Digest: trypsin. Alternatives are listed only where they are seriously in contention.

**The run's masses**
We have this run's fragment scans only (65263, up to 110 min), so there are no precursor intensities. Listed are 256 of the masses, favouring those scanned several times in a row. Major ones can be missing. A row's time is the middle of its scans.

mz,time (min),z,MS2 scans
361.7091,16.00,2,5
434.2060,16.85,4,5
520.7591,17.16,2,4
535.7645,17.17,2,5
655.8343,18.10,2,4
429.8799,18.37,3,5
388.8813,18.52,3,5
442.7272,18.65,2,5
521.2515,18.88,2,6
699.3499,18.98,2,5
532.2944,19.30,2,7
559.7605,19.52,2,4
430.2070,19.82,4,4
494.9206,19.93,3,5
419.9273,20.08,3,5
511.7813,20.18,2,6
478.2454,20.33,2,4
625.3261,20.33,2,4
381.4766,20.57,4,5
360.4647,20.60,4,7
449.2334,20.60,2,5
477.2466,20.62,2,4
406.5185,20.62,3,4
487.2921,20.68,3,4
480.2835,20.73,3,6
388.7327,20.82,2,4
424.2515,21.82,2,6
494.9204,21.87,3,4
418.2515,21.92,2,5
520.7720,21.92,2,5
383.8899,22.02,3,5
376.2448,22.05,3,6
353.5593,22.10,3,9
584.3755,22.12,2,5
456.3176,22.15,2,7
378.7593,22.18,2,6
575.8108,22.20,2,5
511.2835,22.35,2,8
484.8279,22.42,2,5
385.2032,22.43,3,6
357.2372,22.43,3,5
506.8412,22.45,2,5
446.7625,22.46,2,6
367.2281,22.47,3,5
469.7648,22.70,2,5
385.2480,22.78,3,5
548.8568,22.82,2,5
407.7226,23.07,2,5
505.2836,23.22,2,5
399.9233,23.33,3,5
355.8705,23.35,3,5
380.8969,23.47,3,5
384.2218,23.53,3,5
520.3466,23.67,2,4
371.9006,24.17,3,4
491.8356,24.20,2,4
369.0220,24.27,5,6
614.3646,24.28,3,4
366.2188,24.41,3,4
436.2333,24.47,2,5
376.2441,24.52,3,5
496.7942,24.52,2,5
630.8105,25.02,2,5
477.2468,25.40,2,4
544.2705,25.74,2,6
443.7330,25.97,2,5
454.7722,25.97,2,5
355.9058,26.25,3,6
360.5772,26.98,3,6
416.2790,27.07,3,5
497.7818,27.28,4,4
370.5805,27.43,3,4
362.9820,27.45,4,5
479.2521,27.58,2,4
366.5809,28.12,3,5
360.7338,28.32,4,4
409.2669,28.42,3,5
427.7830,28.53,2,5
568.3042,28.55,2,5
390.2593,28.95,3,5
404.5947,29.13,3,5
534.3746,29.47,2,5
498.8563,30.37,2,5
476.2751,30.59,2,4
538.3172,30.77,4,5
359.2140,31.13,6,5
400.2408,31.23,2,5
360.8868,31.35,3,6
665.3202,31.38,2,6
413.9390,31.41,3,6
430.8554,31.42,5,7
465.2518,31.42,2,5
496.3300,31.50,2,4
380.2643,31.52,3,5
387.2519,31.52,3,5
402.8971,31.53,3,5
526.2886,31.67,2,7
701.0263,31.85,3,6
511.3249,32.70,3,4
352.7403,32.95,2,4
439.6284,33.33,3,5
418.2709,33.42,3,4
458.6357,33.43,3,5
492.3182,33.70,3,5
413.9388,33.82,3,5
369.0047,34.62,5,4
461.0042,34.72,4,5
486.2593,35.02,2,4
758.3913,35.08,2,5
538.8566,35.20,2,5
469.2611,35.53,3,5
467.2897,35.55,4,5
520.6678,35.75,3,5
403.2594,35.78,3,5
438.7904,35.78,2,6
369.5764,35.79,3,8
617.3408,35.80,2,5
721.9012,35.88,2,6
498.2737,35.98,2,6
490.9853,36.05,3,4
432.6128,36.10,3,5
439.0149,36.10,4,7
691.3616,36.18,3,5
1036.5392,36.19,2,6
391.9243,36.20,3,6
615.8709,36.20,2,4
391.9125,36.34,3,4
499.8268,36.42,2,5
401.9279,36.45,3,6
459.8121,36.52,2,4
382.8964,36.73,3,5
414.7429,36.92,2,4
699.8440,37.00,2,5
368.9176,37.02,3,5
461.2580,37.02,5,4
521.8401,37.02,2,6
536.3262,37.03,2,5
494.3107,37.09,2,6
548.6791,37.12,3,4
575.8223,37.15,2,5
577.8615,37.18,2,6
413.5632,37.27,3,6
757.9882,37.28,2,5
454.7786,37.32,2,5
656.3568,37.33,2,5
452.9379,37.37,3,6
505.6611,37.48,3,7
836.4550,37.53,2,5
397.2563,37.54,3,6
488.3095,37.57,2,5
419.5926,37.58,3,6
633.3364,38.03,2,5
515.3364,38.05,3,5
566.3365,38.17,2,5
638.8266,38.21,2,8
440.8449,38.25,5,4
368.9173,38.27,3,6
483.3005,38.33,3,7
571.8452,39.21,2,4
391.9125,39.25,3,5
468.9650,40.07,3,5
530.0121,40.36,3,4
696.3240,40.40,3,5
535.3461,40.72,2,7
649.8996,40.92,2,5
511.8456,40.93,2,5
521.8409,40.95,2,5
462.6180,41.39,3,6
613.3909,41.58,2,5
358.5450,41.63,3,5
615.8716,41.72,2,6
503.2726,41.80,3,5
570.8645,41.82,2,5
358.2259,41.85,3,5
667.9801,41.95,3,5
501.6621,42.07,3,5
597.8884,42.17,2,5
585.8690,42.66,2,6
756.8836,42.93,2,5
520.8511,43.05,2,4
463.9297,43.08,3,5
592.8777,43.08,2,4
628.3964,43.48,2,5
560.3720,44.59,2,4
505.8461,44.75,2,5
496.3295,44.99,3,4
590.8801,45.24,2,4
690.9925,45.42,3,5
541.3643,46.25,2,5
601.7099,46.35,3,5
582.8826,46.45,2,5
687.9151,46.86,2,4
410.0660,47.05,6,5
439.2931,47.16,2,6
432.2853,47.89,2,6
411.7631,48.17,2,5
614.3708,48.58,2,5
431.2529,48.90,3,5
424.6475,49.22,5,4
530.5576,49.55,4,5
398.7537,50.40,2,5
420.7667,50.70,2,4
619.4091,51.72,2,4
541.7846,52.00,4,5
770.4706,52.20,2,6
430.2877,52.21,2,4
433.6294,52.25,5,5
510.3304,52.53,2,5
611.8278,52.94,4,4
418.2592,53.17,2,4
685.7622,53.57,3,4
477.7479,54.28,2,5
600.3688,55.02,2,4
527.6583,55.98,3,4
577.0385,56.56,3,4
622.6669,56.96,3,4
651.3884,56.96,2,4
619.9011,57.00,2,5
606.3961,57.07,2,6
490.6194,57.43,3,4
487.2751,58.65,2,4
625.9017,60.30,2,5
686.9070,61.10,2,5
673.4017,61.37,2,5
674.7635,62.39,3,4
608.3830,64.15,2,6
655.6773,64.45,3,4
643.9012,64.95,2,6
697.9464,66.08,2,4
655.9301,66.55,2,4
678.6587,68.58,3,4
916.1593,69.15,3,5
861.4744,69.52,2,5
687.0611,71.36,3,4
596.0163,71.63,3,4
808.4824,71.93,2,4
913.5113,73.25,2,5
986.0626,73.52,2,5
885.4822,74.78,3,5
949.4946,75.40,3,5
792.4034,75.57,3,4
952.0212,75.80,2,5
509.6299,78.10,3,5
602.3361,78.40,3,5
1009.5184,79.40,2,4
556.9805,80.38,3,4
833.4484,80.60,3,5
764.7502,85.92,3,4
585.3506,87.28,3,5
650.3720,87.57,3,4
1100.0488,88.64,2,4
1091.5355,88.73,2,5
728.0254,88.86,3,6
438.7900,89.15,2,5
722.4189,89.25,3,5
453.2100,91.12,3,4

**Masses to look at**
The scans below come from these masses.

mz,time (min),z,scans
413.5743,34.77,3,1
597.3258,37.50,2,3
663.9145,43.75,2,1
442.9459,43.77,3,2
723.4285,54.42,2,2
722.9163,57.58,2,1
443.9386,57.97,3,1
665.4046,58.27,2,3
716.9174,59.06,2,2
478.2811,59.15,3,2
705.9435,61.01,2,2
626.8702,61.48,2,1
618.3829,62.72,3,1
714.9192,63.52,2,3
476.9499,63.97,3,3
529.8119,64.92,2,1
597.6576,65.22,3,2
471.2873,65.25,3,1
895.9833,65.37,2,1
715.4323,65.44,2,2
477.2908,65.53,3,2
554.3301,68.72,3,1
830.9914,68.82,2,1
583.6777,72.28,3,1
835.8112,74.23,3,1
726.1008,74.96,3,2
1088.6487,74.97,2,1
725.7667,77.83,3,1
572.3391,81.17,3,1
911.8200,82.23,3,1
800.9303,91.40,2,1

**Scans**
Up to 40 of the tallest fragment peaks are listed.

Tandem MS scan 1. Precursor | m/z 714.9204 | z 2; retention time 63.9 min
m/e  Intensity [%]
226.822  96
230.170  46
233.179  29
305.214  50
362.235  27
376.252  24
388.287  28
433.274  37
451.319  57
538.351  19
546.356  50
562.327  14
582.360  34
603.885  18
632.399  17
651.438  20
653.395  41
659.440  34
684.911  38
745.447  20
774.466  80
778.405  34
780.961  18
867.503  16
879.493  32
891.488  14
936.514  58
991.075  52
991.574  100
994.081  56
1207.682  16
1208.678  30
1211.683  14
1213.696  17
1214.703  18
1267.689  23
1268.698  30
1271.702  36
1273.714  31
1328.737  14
Identified fragments: {"cleaved tag": 305.214, "b(1)": 376.252, "y(1)": 451.319, "y(2)": 538.351, "b(2)": 562.327, "y(3)": 651.438, "b(4)": 778.405, "y(5)": 867.503, "b(5)": 891.488}
First choice: (tmtpro)-AWTDISK(tmtpro) 0.90
Likely co-fragmented peptide: (tmtpro)-GALLDK(tmtpro)GPEAMK(tmtpro) [z=3] - b(2) 433.274, b(3) 546.356, y(2) 582.360, y(3) 653.395, b(4) 659.440, b(5) 774.466, y(5) 879.493, y(6) 936.514

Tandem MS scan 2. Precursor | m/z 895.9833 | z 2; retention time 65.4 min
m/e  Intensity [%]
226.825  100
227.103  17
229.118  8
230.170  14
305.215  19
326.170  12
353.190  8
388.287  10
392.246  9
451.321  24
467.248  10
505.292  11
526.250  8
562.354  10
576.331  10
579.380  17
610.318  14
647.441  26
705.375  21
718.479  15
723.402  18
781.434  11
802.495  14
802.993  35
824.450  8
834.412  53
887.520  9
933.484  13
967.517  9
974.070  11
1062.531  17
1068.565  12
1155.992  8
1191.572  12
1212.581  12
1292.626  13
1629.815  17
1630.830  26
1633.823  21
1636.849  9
Identified fragments: {"cleaved tag": 305.215, "b(1)": 392.246, "y(1)": 451.321, "y(2)-NH3": 562.354, "y(2)": 579.380, "b(3)": 610.318, "b(4)": 723.402, "y(4)": 781.434, "b(5)": 824.450, "y(5)": 967.517, "y(6)": 1068.565, "b(8)": 1212.581}
First choice: (tmtpro)-SSMITWSDQK(tmtpro) 0.99

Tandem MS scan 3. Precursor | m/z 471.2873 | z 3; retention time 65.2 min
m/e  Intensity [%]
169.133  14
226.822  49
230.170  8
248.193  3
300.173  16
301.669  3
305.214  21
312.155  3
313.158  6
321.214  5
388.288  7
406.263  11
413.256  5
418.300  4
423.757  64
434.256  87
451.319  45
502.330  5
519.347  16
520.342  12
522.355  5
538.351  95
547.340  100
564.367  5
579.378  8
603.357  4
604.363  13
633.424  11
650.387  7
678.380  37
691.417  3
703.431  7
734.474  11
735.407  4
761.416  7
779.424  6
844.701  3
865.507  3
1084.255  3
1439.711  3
Identified fragments: {"cleaved tag": 305.214, "a(1)": 406.263, "b(1)": 434.256, "y(1)": 451.319, "y(2)-H2O": 502.330, "a(2)": 519.347, "y(2)": 520.342, "b(2)": 547.340, "y(3)": 633.424, "a(3)": 650.387, "b(3)": 678.380, "y(4)": 734.474, "b(4)-H2O": 761.416, "b(4)": 779.424, "y(5)": 865.507}
First choice: (tmtpro)-ELMTIS(-h2o)K(tmtpro) 0.50; alternatively (tmtpro)-ELMT(-h2o)ISK(tmtpro) 0.15

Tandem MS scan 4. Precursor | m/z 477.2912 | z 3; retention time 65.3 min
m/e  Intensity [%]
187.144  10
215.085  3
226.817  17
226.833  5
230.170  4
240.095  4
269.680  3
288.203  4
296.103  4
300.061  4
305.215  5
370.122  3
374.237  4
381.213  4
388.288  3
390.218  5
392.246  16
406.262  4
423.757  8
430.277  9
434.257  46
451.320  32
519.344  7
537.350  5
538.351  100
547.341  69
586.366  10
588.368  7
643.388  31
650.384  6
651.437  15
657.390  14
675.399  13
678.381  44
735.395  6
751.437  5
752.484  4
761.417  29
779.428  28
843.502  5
Identified fragments: {"y(2)++": 269.680, "cleaved tag": 305.215, "a(1)": 406.262, "b(1)": 434.257, "y(1)": 451.320, "a(2)": 519.344, "y(2)": 538.351, "b(2)": 547.341, "a(3)": 650.384, "y(3)": 651.437, "b(3)": 678.381, "a(4)": 751.437, "y(4)": 752.484, "b(4)-H2O": 761.417, "b(4)": 779.428}
First choice: (tmtpro)-ELMTISK(tmtpro) 0.99

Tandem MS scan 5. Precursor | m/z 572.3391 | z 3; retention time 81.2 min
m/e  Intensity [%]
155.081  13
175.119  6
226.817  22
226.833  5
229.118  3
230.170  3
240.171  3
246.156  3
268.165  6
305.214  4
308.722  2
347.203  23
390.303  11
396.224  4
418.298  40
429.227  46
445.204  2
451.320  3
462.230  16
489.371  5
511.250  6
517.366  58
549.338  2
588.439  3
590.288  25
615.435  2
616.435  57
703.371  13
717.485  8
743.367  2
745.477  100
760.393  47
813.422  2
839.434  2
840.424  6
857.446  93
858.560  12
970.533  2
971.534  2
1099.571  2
Identified fragments: {"PG internal": 155.081, "y(1)": 175.119, "VE internal": 229.118, "y(2)": 246.156, "LPG internal": 268.165, "cleaved tag": 305.214, "y(3)": 347.203, "a(1)": 390.303, "PGIQ internal": 396.224, "b(1)": 418.298, "y(8)++": 429.227, "y(4)-NH3": 445.204, "y(4)": 462.230, "a(2)": 489.371, "PGIQD internal": 511.250, "b(2)": 517.366, "a(3)": 588.439, "y(5)": 590.288, "b(3)": 616.435, "y(6)": 703.371, "a(4)": 717.485, "y(7)-NH3": 743.367, "b(4)": 745.477, "y(7)": 760.393, "y(8)-H2O": 839.434, "y(8)-NH3": 840.424, "y(8)": 857.446, "b(5)": 858.560, "y(9)": 970.533, "y(9) isotope": 971.534, "y(10)": 1099.571}
First choice: (tmtpro)-IVVELPGIQDTAR 0.99

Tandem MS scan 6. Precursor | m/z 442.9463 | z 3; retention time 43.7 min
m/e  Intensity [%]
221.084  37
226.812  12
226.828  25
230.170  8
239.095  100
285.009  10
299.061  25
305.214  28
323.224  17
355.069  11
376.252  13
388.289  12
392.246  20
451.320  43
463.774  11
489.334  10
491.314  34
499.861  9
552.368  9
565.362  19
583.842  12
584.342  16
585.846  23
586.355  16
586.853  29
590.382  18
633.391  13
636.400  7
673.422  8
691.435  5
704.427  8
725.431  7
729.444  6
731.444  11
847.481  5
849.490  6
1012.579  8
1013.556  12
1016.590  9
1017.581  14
Identified fragments: {"cleaved tag": 305.214, "b(1)": 392.246, "y(1)": 451.320, "b(2)": 491.314, "y(2)": 565.362, "b(3)": 590.382, "y(3)": 636.400, "b(4)-H2O": 673.422, "b(4)": 691.435}
First choice: (tmtpro)-SVVTANK(tmtpro) 0.99

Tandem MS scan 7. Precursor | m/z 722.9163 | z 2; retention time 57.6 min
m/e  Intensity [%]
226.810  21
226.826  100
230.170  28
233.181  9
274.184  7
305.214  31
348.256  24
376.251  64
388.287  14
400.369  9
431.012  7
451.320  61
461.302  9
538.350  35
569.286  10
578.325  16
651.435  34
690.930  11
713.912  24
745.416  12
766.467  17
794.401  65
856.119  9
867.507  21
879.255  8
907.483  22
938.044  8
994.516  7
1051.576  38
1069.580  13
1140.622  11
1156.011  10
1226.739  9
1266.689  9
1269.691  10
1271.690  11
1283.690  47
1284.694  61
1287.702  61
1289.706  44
Against scan 1, this peptide measures about 15.99 Da heavier. Shared peaks include that scan's b(1), y(1), y(2), y(3) and y(5). Moved by the same mass: that scan's b(2) to 578.325, b(4) to 794.401, b(5) to 907.483.
Identified fragments: {"cleaved tag": 305.214, "a(1)": 348.256, "b(1)": 376.251, "y(1)": 451.320, "y(2)": 538.350, "b(2)": 578.325, "y(3)": 651.435, "precursor-H2O++": 713.912, "y(4)": 766.467, "b(4)": 794.401, "y(5)": 867.507, "b(5)": 907.483, "b(6)": 994.516, "y(6)-H2O": 1051.576, "y(6)": 1069.580}
First choice: (tmtpro)-AW(ox)TDISK(tmtpro) 0.90

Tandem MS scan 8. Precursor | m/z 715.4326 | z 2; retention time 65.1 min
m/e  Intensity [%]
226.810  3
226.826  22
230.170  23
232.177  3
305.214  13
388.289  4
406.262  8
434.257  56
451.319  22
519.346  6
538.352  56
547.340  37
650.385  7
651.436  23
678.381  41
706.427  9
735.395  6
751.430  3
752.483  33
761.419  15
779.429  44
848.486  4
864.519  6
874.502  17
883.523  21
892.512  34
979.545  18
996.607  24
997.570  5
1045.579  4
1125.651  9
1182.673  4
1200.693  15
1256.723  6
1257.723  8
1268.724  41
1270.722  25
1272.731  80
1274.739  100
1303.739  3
The same neutral mass as scan 4, at another charge and at about the same time. The peaks in common include scan 4's b(1), b(2), b(3), b(4), y(1), y(2), y(3) and y(4).
Identified fragments: {"cleaved tag": 305.214, "a(1)": 406.262, "b(1)": 434.257, "y(1)": 451.319, "a(2)": 519.346, "y(2)": 538.352, "b(2)": 547.340, "a(3)": 650.385, "y(3)": 651.436, "b(3)": 678.381, "precursor-H2O++": 706.427, "a(4)": 751.430, "y(4)": 752.483, "b(4)-H2O": 761.419, "b(4)": 779.429, "a(5)": 864.519, "b(5)-H2O": 874.502, "y(5)": 883.523, "b(5)": 892.512, "b(6)": 979.545, "y(6)": 996.607}
First choice: (tmtpro)-ELMTISK(tmtpro) 0.99

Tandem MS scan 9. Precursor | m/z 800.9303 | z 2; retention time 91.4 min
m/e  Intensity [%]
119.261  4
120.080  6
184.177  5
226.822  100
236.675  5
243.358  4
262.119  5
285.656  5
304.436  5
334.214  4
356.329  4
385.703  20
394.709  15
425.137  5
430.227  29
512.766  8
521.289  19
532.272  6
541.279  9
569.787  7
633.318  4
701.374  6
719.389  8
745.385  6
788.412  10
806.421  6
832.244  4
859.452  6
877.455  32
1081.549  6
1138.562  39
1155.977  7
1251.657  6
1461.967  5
Identified fragments: {"imm. F": 120.080, "FGG internal": 262.119, "b(2)": 521.289, "b(4)-H2O": 701.374, "b(4)": 719.389, "b(5)-H2O": 788.412, "b(5)": 806.421, "b(6)-H2O": 859.452, "b(6)": 877.455, "b(8)": 1081.549, "b(9)": 1138.562, "b(10)": 1251.657}
First choice: (tmtpro)-TDPTSAFGGIIAF 0.99

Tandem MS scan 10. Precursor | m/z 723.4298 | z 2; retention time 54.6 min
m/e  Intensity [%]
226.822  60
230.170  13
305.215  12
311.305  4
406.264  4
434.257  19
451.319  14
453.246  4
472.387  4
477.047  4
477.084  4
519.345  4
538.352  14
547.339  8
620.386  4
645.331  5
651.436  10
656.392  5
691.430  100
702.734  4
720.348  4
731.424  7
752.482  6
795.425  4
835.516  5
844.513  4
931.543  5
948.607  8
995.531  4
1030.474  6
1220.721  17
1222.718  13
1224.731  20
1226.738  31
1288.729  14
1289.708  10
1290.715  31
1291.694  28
Compared with scan 4, this peptide measures about 15.99 Da heavier. Shared peaks include scan 4's b(1), b(2), y(1), y(2), y(3) and y(4). Moved by the same mass: scan 4's b(4) to 795.425.
Identified fragments: {"cleaved tag": 305.215, "a(1)": 406.264, "b(1)": 434.257, "y(1)": 451.319, "a(2)": 519.345, "y(2)": 538.352, "b(2)": 547.339, "y(3)": 651.436, "precursor-CH4SO++": 691.430, "b(4)-CH4SO": 731.424, "y(4)": 752.482, "b(4)": 795.425, "y(5)-CH4SO": 835.516, "b(5)-CH4SO": 844.513, "b(6)-CH4SO": 931.543, "y(6)-CH4SO": 948.607, "b(6)": 995.531}
First choice: (tmtpro)-ELM(ox)TISK(tmtpro) 0.99

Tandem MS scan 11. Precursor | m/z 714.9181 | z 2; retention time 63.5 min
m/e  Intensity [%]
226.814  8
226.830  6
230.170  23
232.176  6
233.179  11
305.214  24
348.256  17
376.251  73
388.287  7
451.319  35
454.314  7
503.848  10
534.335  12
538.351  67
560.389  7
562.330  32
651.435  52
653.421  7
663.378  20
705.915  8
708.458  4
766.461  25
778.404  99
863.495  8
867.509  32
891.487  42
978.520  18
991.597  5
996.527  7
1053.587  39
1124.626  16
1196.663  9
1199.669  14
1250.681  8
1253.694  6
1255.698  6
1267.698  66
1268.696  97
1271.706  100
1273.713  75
The same precursor as scan 1 and at about the same time. Shared peaks include scan 1's b(1), b(2), b(4), b(5), y(1), y(2), y(3) and y(5).
Identified fragments: {"cleaved tag": 305.214, "a(1)": 348.256, "b(1)": 376.251, "y(1)": 451.319, "a(2)": 534.335, "y(2)": 538.351, "b(2)": 562.330, "y(3)": 651.435, "b(3)": 663.378, "precursor-H2O++": 705.915, "y(4)": 766.461, "b(4)": 778.404, "a(5)": 863.495, "y(5)": 867.509, "b(5)": 891.487, "b(6)": 978.520, "y(6)": 1053.587}
First choice: (tmtpro)-AWTDISK(tmtpro) 0.99

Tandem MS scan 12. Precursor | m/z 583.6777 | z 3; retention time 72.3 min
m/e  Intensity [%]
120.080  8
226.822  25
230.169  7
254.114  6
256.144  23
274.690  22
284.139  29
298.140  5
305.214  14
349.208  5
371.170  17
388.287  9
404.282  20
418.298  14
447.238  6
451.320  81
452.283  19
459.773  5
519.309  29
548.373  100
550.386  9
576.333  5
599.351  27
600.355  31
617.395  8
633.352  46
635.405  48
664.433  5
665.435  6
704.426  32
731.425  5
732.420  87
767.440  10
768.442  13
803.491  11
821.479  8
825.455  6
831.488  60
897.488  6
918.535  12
Identified fragments: {"PW-CO internal": 256.144, "y(2)++": 274.690, "PW internal": 284.139, "cleaved tag": 305.214, "PWS internal": 371.170, "b(1)": 404.282, "y(1)": 451.320, "y(5)++": 459.773, "b(2)": 519.309, "y(2)": 548.373, "b(3)": 576.333, "y(3)-H2O": 617.395, "b(4)": 633.352, "y(3)": 635.405, "a(5)": 704.426, "b(5)": 732.420, "a(6)": 803.491, "y(4)": 821.479, "b(6)": 831.488, "y(5)": 918.535}
First choice: (tmtpro)-VN(deam)GGVVPWSPK(tmtpro) 0.99

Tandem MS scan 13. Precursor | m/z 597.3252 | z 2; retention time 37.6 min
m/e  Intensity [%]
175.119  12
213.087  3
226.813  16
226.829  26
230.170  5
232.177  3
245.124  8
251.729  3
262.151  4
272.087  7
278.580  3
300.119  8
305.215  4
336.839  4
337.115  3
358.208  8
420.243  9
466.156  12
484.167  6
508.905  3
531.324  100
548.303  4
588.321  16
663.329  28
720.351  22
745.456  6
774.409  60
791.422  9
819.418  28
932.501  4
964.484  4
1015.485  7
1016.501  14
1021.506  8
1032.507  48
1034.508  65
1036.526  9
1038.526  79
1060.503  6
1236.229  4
Identified fragments: {"y(1)": 175.119, "y(2)-NH3": 245.124, "y(2)": 262.151, "cleaved tag": 305.215, "y(3)-NH3": 358.208, "b(1)": 420.243, "y(5)": 531.324, "b(3)": 548.303, "precursor-H2O++": 588.321, "b(4)": 663.329, "b(5)": 720.351, "y(8)": 774.409, "a(6)": 791.422, "b(6)": 819.418, "b(7)": 932.501}
First choice: (tmtpro)-DGADGVISR 0.99

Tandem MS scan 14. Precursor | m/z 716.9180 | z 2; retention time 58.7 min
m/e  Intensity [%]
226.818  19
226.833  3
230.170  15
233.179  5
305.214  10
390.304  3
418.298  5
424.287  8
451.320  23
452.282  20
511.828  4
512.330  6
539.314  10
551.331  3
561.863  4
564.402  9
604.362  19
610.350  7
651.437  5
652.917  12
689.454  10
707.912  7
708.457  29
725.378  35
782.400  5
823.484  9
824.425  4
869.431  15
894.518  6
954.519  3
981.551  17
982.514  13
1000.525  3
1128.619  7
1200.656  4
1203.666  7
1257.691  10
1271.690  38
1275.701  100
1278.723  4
Identified fragments: {"cleaved tag": 305.214, "a(1)": 424.287, "y(1)": 451.320, "b(1)": 452.282, "b(2)": 539.314, "y(2)": 564.402, "b(3)": 610.350, "y(3)": 651.437, "precursor-H2O++": 707.912, "y(4)": 708.457, "b(4)": 725.378, "b(5)": 782.400, "y(5)": 823.484, "b(6)": 869.431, "y(6)": 894.518, "a(7)": 954.519, "y(7)": 981.551, "b(7)": 982.514}
First choice: (tmtpro)-FSADGSLK(tmtpro) 0.99

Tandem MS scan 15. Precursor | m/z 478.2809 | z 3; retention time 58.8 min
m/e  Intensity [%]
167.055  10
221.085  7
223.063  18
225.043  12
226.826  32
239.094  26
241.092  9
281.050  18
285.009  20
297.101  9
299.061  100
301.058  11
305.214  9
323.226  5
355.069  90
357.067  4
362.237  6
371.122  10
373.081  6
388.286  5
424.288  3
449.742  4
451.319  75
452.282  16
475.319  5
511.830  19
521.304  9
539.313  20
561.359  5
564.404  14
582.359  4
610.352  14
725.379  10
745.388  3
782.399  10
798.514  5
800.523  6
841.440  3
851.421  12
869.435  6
Same neutral mass as scan 14, at another charge and at about the same time. Shared peaks include scan 14's b(1), b(2), b(3), b(4), b(5), b(6), y(1) and y(2).
Identified fragments: {"cleaved tag": 305.214, "a(1)": 424.288, "y(1)": 451.319, "b(1)": 452.282, "b(2)-H2O": 521.304, "b(2)": 539.313, "y(2)": 564.404, "a(3)": 582.359, "b(3)": 610.352, "b(4)": 725.379, "b(5)": 782.399, "a(6)": 841.440, "b(6)-H2O": 851.421, "b(6)": 869.435}
First choice: (tmtpro)-FSADGSLK(tmtpro) 0.99

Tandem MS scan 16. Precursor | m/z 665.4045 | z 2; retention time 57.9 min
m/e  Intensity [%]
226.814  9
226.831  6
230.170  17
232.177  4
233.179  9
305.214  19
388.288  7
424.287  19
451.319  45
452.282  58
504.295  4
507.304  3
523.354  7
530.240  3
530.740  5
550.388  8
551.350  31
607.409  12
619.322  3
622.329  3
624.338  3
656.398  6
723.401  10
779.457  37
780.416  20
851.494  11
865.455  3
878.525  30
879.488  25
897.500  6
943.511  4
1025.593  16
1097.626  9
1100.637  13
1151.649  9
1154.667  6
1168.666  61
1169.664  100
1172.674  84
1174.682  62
Identified fragments: {"cleaved tag": 305.214, "a(1)": 424.287, "y(1)": 451.319, "b(1)": 452.282, "a(2)": 523.354, "y(2)": 550.388, "b(2)": 551.350, "y(3)": 607.409, "precursor-H2O++": 656.398, "b(4)": 723.401, "y(5)": 779.457, "b(5)": 780.416, "a(6)": 851.494, "y(6)": 878.525, "b(6)": 879.488}
First choice: (tmtpro)-FVDGGVK(tmtpro) 0.98

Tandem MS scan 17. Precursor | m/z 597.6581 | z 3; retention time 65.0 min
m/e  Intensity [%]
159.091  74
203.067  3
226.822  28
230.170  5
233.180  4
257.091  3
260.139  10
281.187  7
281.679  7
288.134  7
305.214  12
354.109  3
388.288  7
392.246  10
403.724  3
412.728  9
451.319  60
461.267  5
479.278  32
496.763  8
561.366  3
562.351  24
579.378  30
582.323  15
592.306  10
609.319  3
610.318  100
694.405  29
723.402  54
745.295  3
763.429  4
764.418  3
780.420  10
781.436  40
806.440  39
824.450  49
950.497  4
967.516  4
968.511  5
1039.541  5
Same neutral mass as scan 2, at another charge and at about the same time. The peaks in common include scan 2's b(1), b(3), b(4), b(5), y(1), y(2), y(4) and y(5).
Identified fragments: {"imm. W": 159.091, "SD internal": 203.067, "TW-CO internal": 260.139, "y(2)-NH3++": 281.679, "TW internal": 288.134, "cleaved tag": 305.214, "b(1)": 392.246, "y(1)": 451.319, "b(2)-H2O": 461.267, "b(2)": 479.278, "y(2)-H2O": 561.366, "y(2)-NH3": 562.351, "y(2)": 579.378, "a(3)": 582.323, "b(3)-H2O": 592.306, "b(3)": 610.318, "y(3)": 694.405, "b(4)": 723.402, "y(4)-H2O": 763.429, "y(4)": 781.436, "b(5)-H2O": 806.440, "b(5)": 824.450, "y(5)-NH3": 950.497, "y(5)": 967.516, "y(5) isotope": 968.511}
First choice: (tmtpro)-SSMITWSDQK(tmtpro) 0.99

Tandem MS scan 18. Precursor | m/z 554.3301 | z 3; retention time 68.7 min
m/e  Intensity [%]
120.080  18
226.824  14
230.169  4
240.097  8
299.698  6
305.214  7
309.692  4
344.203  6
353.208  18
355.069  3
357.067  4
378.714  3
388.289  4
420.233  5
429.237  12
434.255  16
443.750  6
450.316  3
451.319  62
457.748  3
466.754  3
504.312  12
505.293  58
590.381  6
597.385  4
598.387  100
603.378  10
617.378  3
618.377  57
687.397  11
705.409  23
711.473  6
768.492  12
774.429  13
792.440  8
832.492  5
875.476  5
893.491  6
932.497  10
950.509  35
Identified fragments: {"imm. F": 120.080, "y(2)++": 299.698, "cleaved tag": 305.214, "b(1)": 434.255, "y(1)": 451.319, "b(2)": 505.293, "a(3)": 590.381, "y(2)": 598.387, "b(3)": 618.377, "b(4)-H2O": 687.397, "b(4)": 705.409, "y(3)": 711.473, "y(4)": 768.492, "b(5)-H2O": 774.429, "b(5)": 792.440, "b(6)-H2O": 875.476, "b(6)": 893.491, "b(7)-H2O": 932.497, "b(7)": 950.509}
First choice: (tmtpro)-EAISSTGIFK(tmtpro) 0.99

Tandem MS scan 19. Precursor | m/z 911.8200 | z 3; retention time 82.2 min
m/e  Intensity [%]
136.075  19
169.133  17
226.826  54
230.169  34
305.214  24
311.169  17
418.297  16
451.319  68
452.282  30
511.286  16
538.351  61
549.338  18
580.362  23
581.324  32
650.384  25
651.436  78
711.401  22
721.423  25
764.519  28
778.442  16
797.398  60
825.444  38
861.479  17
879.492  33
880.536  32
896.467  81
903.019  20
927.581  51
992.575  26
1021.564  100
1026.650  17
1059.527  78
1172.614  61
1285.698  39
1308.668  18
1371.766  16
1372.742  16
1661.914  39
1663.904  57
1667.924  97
Identified fragments: {"imm. Y": 136.075, "cleaved tag": 305.214, "PVN internal": 311.169, "b(1)": 418.297, "y(1)": 451.319, "y(6)++": 511.286, "b(2)": 549.338, "y(2)": 580.362, "b(3)": 650.384, "y(3)": 711.401, "b(4)": 721.423, "b(5)": 778.442, "y(4)": 825.444, "b(6)-H2O": 861.479, "b(6)": 879.492, "b(7)": 992.575, "y(6)": 1021.564, "b(10)": 1308.668}
First choice: (tmtpro)-LMTAGTLNSDYQIPVNMEK(tmtpro) 0.99
Likely co-fragmented peptide: (tmtpro)-FESEVYILSK(tmtpro) [z=2] - y(2) 538.351, b(2) 581.324, y(3) 651.436, y(4) 764.519, b(4) 797.398, b(5) 896.467, y(5) 927.581, y(6) 1026.650, b(6) 1059.527, b(7) 1172.614, b(8) 1285.698, y(9) 1371.766

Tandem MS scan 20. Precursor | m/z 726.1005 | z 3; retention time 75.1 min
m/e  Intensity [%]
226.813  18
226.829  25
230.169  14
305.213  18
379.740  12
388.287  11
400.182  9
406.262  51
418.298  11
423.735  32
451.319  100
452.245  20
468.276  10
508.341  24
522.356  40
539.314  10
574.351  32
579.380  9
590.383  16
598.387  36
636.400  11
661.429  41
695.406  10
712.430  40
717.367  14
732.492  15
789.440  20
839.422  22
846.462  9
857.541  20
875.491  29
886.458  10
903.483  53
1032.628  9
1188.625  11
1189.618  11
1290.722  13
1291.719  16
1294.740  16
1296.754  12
Identified fragments: {"cleaved tag": 305.213, "b(1)": 406.262, "y(1)": 451.319, "y(2)": 508.341, "y(3)": 579.380, "b(3)": 590.383, "y(4)": 636.400, "b(6)": 857.541}
First choice: (tmtpro)-TAIAPVITIDGPSGAGK(tmtpro) 0.99

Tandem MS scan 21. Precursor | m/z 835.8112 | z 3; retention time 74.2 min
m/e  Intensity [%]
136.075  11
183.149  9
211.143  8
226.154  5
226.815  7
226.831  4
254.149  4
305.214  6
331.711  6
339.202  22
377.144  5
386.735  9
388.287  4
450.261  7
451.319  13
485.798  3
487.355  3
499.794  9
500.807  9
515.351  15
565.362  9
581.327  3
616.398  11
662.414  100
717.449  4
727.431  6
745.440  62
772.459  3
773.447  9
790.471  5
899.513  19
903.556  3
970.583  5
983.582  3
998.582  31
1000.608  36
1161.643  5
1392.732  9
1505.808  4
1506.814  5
Identified fragments: {"imm. Y": 136.075, "IP-CO internal": 183.149, "IP internal": 211.143, "PGV internal": 254.149, "cleaved tag": 305.214, "y(3)++": 331.711, "PLQ internal": 339.202, "y(1)": 451.319, "a(2)": 487.355, "y(6)++": 500.807, "b(2)": 515.351, "y(2)": 565.362, "b(3)": 616.398, "y(3)": 662.414, "a(4)": 717.449, "b(4)-H2O": 727.431, "b(4)": 745.440, "y(4)-H2O": 772.459, "y(4)-NH3": 773.447, "y(4)": 790.471, "b(6)": 899.513, "y(5)": 903.556, "a(7)": 970.583, "y(6)-NH3": 983.582, "b(7)": 998.582, "y(6)": 1000.608, "b(8)": 1161.643, "b(11)": 1392.732, "b(12)": 1505.808, "b(12) isotope": 1506.814}
First choice: (tmtpro)-PITEPGVYSSGIPLQPNK(tmtpro) 0.99

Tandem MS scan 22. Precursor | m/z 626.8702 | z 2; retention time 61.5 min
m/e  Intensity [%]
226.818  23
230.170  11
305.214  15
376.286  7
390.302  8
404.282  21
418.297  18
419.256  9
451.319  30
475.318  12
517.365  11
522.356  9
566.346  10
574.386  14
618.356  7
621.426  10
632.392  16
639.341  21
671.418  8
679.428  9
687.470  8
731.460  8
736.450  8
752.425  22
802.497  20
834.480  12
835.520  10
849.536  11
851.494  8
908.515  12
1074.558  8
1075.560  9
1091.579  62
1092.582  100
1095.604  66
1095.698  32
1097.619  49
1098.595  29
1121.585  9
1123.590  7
Identified fragments: {"cleaved tag": 305.214, "b(1)": 419.256, "precursor-NH3++": 618.356, "b(3)": 639.341, "y(7)": 671.418, "b(4)": 752.425, "y(8)": 834.480, "b(5)": 851.494, "b(6)": 908.515}
First choice: (tmtpro)-NYGIVGLGR 0.90

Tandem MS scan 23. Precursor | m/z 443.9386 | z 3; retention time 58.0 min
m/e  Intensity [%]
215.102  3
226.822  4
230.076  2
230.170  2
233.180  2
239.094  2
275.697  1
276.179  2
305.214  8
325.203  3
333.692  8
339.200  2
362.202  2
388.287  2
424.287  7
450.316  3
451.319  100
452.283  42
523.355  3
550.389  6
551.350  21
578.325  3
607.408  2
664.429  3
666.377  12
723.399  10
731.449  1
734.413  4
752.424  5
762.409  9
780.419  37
Same neutral mass as scan 16, at another charge and at about the same time. Recurring here: that scan's b(1), b(2), b(4), b(5), y(1), y(2) and y(3).
Identified fragments: {"VD internal": 215.102, "DGG internal": 230.076, "y(2)++": 275.697, "cleaved tag": 305.214, "a(1)": 424.287, "y(1)": 451.319, "b(1)": 452.283, "a(2)": 523.355, "y(2)": 550.389, "b(2)": 551.350, "y(3)": 607.408, "y(4)": 664.429, "b(3)": 666.377, "b(4)": 723.399, "a(5)": 752.424, "b(5)-H2O": 762.409, "b(5)": 780.419}
First choice: (tmtpro)-FVDGGVK(tmtpro) 0.99

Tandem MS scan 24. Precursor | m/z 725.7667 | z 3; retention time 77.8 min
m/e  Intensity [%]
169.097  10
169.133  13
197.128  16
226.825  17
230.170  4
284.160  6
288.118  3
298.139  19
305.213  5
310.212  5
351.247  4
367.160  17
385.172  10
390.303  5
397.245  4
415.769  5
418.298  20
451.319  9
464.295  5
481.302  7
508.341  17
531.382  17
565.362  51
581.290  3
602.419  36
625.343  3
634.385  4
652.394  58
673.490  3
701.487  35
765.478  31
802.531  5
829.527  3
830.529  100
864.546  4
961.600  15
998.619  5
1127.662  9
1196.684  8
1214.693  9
Identified fragments: {"PA internal": 169.097, "PV-CO internal": 169.133, "PV internal": 197.128, "SPV internal": 284.160, "AES internal": 288.118, "EPA internal": 298.139, "cleaved tag": 305.213, "PVL internal": 310.212, "PAES internal": 385.172, "a(1)": 390.303, "SPVL internal": 397.245, "b(1)": 418.298, "y(1)": 451.319, "y(7)++": 481.302, "y(2)": 508.341, "b(2)": 531.382, "y(3)": 565.362, "PAESPV internal": 581.290, "b(3)": 602.419, "y(4)-H2O": 634.385, "y(4)": 652.394, "a(4)": 673.490, "b(4)": 701.487, "y(5)": 765.478, "a(5)": 802.531, "b(5)": 830.529, "y(6)": 864.546, "y(7)": 961.600, "b(7)": 998.619, "b(8)": 1127.662, "b(9)-H2O": 1196.684, "b(9)": 1214.693}
First choice: (tmtpro)-IIAVEPAESPVLSGGK(tmtpro) 0.99

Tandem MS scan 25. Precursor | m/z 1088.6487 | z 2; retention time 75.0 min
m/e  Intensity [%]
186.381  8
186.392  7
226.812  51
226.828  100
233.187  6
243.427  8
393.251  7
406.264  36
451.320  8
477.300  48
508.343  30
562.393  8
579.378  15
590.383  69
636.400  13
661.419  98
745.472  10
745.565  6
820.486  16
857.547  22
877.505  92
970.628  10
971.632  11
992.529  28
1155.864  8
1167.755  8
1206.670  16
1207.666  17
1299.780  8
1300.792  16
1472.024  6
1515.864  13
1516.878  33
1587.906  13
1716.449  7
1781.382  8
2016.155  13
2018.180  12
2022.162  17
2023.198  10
The same neutral mass as scan 20, in a different charge state and at about the same time. Shared peaks include scan 20's b(1), b(3), b(6), y(1), y(2), y(3) and y(4).
Identified fragments: {"b(1)": 406.264, "y(1)": 451.320, "b(2)": 477.300, "y(2)": 508.343, "a(3)": 562.393, "y(3)": 579.378, "b(3)": 590.383, "y(4)": 636.400, "b(4)": 661.419, "y(6)": 820.486, "b(6)": 857.547, "y(7)": 877.505, "b(7)": 970.628, "b(7) isotope": 971.632, "y(8)": 992.529, "y(10)": 1206.670, "y(10) isotope": 1207.666, "b(10)": 1299.780, "y(13)": 1515.864}
First choice: (tmtpro)-TAIAPVITIDGPSGAGK(tmtpro) 0.99

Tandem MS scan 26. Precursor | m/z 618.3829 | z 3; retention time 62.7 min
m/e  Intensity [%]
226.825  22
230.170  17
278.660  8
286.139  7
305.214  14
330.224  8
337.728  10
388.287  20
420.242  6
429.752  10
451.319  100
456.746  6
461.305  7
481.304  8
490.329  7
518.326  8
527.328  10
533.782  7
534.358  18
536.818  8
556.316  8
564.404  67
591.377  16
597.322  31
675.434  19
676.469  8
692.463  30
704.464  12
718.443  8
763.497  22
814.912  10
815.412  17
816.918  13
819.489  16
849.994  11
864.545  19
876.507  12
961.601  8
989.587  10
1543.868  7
Identified fragments: {"GID internal": 286.139, "cleaved tag": 305.214, "b(6)-H2O++": 429.752, "y(1)": 451.319, "K(tmtpro)G internal": 490.329, "b(2)": 534.358, "b(8)-H2O++": 536.818, "y(2)": 564.404, "b(3)": 591.377, "y(3)-NH3": 675.434, "a(4)": 676.469, "y(3)": 692.463, "b(4)": 704.464, "K(tmtpro)GID internal": 718.443, "y(4)": 763.497, "b(5)": 819.489, "y(5)": 864.545, "b(6)": 876.507, "a(7)": 961.601, "b(7)": 989.587}
First choice: TK(tmtpro)GIDGLTAQLK(tmtpro) 0.99

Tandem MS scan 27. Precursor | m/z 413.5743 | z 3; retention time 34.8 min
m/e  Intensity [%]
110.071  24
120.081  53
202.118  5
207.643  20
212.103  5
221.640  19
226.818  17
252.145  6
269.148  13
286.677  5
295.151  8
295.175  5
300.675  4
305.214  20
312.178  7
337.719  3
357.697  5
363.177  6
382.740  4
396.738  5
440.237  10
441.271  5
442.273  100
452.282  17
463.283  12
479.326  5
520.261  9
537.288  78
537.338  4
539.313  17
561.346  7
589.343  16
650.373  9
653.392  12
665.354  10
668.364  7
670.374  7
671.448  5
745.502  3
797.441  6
Identified fragments: {"imm. H": 110.071, "imm. F": 120.081, "b(1)++": 221.640, "y(4)++": 269.148, "y(2)-NH3": 295.151, "b(2)++": 295.175, "cleaved tag": 305.214, "y(2)": 312.178, "PQH internal": 363.177, "y(3)": 440.237, "b(1)": 442.273, "y(4)-NH3": 520.261, "y(4)": 537.288, "a(2)": 561.346, "b(2)": 589.343, "y(5)": 650.373, "y(6)": 797.441}
First choice: (tmtpro)-HFLPQHR 0.99

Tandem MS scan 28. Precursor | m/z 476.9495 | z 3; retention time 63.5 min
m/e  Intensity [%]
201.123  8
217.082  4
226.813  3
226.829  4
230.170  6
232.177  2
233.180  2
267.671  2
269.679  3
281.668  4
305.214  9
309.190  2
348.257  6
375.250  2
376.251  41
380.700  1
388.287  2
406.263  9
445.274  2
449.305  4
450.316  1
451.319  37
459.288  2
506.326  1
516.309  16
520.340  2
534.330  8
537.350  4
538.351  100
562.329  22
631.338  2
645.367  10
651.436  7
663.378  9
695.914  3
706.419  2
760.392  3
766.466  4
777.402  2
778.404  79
Same neutral mass as scan 1, at another charge and at about the same time. Shared peaks include scan 1's b(1), b(2), b(4), y(1), y(2) and y(3).
Identified fragments: {"IS internal": 201.123, "TD internal": 217.082, "y(2)++": 269.679, "cleaved tag": 305.214, "a(1)": 348.257, "b(1)": 376.251, "y(1)": 451.319, "y(2)-H2O": 520.340, "a(2)": 534.330, "y(2)": 538.351, "b(2)": 562.329, "b(3)-H2O": 645.367, "y(3)": 651.436, "b(3)": 663.378, "b(4)-H2O": 760.392, "y(4)": 766.466, "b(4)": 778.404}
First choice: (tmtpro)-AWTDISK(tmtpro) 0.99

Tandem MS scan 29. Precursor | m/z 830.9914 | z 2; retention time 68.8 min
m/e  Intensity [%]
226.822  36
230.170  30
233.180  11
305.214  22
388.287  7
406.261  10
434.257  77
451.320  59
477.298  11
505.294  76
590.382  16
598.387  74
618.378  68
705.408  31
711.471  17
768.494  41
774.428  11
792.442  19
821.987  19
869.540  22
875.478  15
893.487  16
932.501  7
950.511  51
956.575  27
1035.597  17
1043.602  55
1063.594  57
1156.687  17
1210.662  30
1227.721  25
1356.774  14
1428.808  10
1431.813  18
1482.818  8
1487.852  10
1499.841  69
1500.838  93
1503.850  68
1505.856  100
The same neutral mass as scan 18, at another charge and at about the same time. Shared peaks include scan 18's b(4), b(5), b(6), b(7), y(1), y(2), y(3) and y(4).
Identified fragments: {"cleaved tag": 305.214, "a(1)": 406.261, "b(1)": 434.257, "y(1)": 451.320, "a(2)": 477.298, "b(2)": 505.294, "a(3)": 590.382, "y(2)": 598.387, "b(3)": 618.378, "b(4)": 705.408, "y(3)": 711.471, "y(4)": 768.494, "b(5)-H2O": 774.428, "b(5)": 792.442, "precursor-H2O++": 821.987, "y(5)": 869.540, "b(6)-H2O": 875.478, "b(6)": 893.487, "b(7)-H2O": 932.501, "b(7)": 950.511, "y(6)": 956.575, "a(8)": 1035.597, "y(7)": 1043.602, "b(8)": 1063.594, "y(8)": 1156.687, "b(9)": 1210.662, "y(9)": 1227.721}
First choice: (tmtpro)-EAISSTGIFK(tmtpro) 0.99

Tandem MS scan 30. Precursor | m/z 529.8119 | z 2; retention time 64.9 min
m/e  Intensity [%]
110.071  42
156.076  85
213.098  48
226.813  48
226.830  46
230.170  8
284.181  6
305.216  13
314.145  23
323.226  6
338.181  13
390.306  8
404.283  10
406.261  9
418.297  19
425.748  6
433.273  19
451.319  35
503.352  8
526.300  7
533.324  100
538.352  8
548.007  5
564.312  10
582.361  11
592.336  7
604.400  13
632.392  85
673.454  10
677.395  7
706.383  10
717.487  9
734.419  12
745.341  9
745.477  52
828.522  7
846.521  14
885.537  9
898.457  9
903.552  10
Identified fragments: {"imm. H": 110.071, "y(1)": 156.076, "y(2)": 213.098, "cleaved tag": 305.216, "y(3)": 314.145, "a(1)": 390.306, "b(1)": 418.297, "y(5)": 526.300, "b(2)": 533.324, "a(3)": 604.400, "b(3)": 632.392, "a(4)": 717.487, "b(4)": 745.477, "b(5)": 846.521, "b(6)-H2O": 885.537, "b(6)": 903.552}
First choice: (tmtpro)-LDVLTGH 0.99

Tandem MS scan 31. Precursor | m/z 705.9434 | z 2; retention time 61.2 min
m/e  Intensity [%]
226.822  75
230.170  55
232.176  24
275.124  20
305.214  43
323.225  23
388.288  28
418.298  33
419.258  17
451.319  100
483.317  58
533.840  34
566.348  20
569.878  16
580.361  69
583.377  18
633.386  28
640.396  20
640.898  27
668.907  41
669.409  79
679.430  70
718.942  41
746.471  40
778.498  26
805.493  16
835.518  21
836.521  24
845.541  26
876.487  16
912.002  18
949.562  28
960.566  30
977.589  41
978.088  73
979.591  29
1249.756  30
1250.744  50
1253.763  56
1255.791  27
Identified fragments: {"cleaved tag": 305.214, "b(1)": 419.258, "y(1)": 451.319, "y(2)": 566.348, "b(3)": 633.386, "b(4)": 746.471, "y(4)": 778.498, "b(5)": 845.541, "b(6)": 960.566}
First choice: (tmtpro)-NTLLVDK(tmtpro) 0.98

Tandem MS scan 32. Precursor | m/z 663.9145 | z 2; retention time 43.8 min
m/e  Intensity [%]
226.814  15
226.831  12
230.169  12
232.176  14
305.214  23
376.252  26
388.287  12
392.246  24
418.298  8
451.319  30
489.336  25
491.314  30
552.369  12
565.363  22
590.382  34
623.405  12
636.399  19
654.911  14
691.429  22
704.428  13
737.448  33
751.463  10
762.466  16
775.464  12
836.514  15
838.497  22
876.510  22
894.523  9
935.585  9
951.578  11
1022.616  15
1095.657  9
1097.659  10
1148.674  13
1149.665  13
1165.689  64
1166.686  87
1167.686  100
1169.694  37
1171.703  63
The same neutral mass as scan 6, in a different charge state and at about the same time. Shared peaks include that scan's b(1), b(2), b(3), b(4), y(1), y(2) and y(3).
Identified fragments: {"cleaved tag": 305.214, "b(1)": 392.246, "y(1)": 451.319, "b(2)": 491.314, "y(2)": 565.363, "b(3)": 590.382, "y(3)": 636.399, "precursor-H2O++": 654.911, "b(4)": 691.429, "y(4)": 737.448, "b(5)": 762.466, "y(5)": 836.514, "b(6)": 876.510, "y(6)": 935.585}
First choice: (tmtpro)-SVVTANK(tmtpro) 0.99

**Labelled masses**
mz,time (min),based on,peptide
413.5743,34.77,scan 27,(tmtpro)-HFLPQHR
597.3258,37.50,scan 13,(tmtpro)-DGADGVISR
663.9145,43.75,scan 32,(tmtpro)-SVVTANK(tmtpro)
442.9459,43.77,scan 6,(tmtpro)-SVVTANK(tmtpro)
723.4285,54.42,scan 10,(tmtpro)-ELM(ox)TISK(tmtpro)
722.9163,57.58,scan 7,(tmtpro)-AW(ox)TDISK(tmtpro)
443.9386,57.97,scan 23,(tmtpro)-FVDGGVK(tmtpro)
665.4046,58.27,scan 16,(tmtpro)-FVDGGVK(tmtpro)
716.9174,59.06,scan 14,(tmtpro)-FSADGSLK(tmtpro)
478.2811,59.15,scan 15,(tmtpro)-FSADGSLK(tmtpro)
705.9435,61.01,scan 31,(tmtpro)-NTLLVDK(tmtpro)
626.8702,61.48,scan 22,(tmtpro)-NYGIVGLGR
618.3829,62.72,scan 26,TK(tmtpro)GIDGLTAQLK(tmtpro)
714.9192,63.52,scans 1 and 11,(tmtpro)-AWTDISK(tmtpro)
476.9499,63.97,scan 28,(tmtpro)-AWTDISK(tmtpro)
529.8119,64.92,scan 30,(tmtpro)-LDVLTGH
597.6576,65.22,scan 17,(tmtpro)-SSMITWSDQK(tmtpro)
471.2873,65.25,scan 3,(tmtpro)-ELMTIS(-h2o)K(tmtpro) (uncertain)
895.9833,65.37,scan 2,(tmtpro)-SSMITWSDQK(tmtpro)
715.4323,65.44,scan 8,(tmtpro)-ELMTISK(tmtpro)
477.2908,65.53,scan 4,(tmtpro)-ELMTISK(tmtpro)
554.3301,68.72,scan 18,(tmtpro)-EAISSTGIFK(tmtpro)
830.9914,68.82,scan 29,(tmtpro)-EAISSTGIFK(tmtpro)
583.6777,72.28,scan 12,(tmtpro)-VN(deam)GGVVPWSPK(tmtpro)
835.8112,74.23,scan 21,(tmtpro)-PITEPGVYSSGIPLQPNK(tmtpro)
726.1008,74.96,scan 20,(tmtpro)-TAIAPVITIDGPSGAGK(tmtpro)
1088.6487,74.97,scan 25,(tmtpro)-TAIAPVITIDGPSGAGK(tmtpro)
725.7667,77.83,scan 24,(tmtpro)-IIAVEPAESPVLSGGK(tmtpro)
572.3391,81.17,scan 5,(tmtpro)-IVVELPGIQDTAR
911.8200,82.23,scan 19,(tmtpro)-LMTAGTLNSDYQIPVNMEK(tmtpro)
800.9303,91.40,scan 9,(tmtpro)-TDPTSAFGGIIAF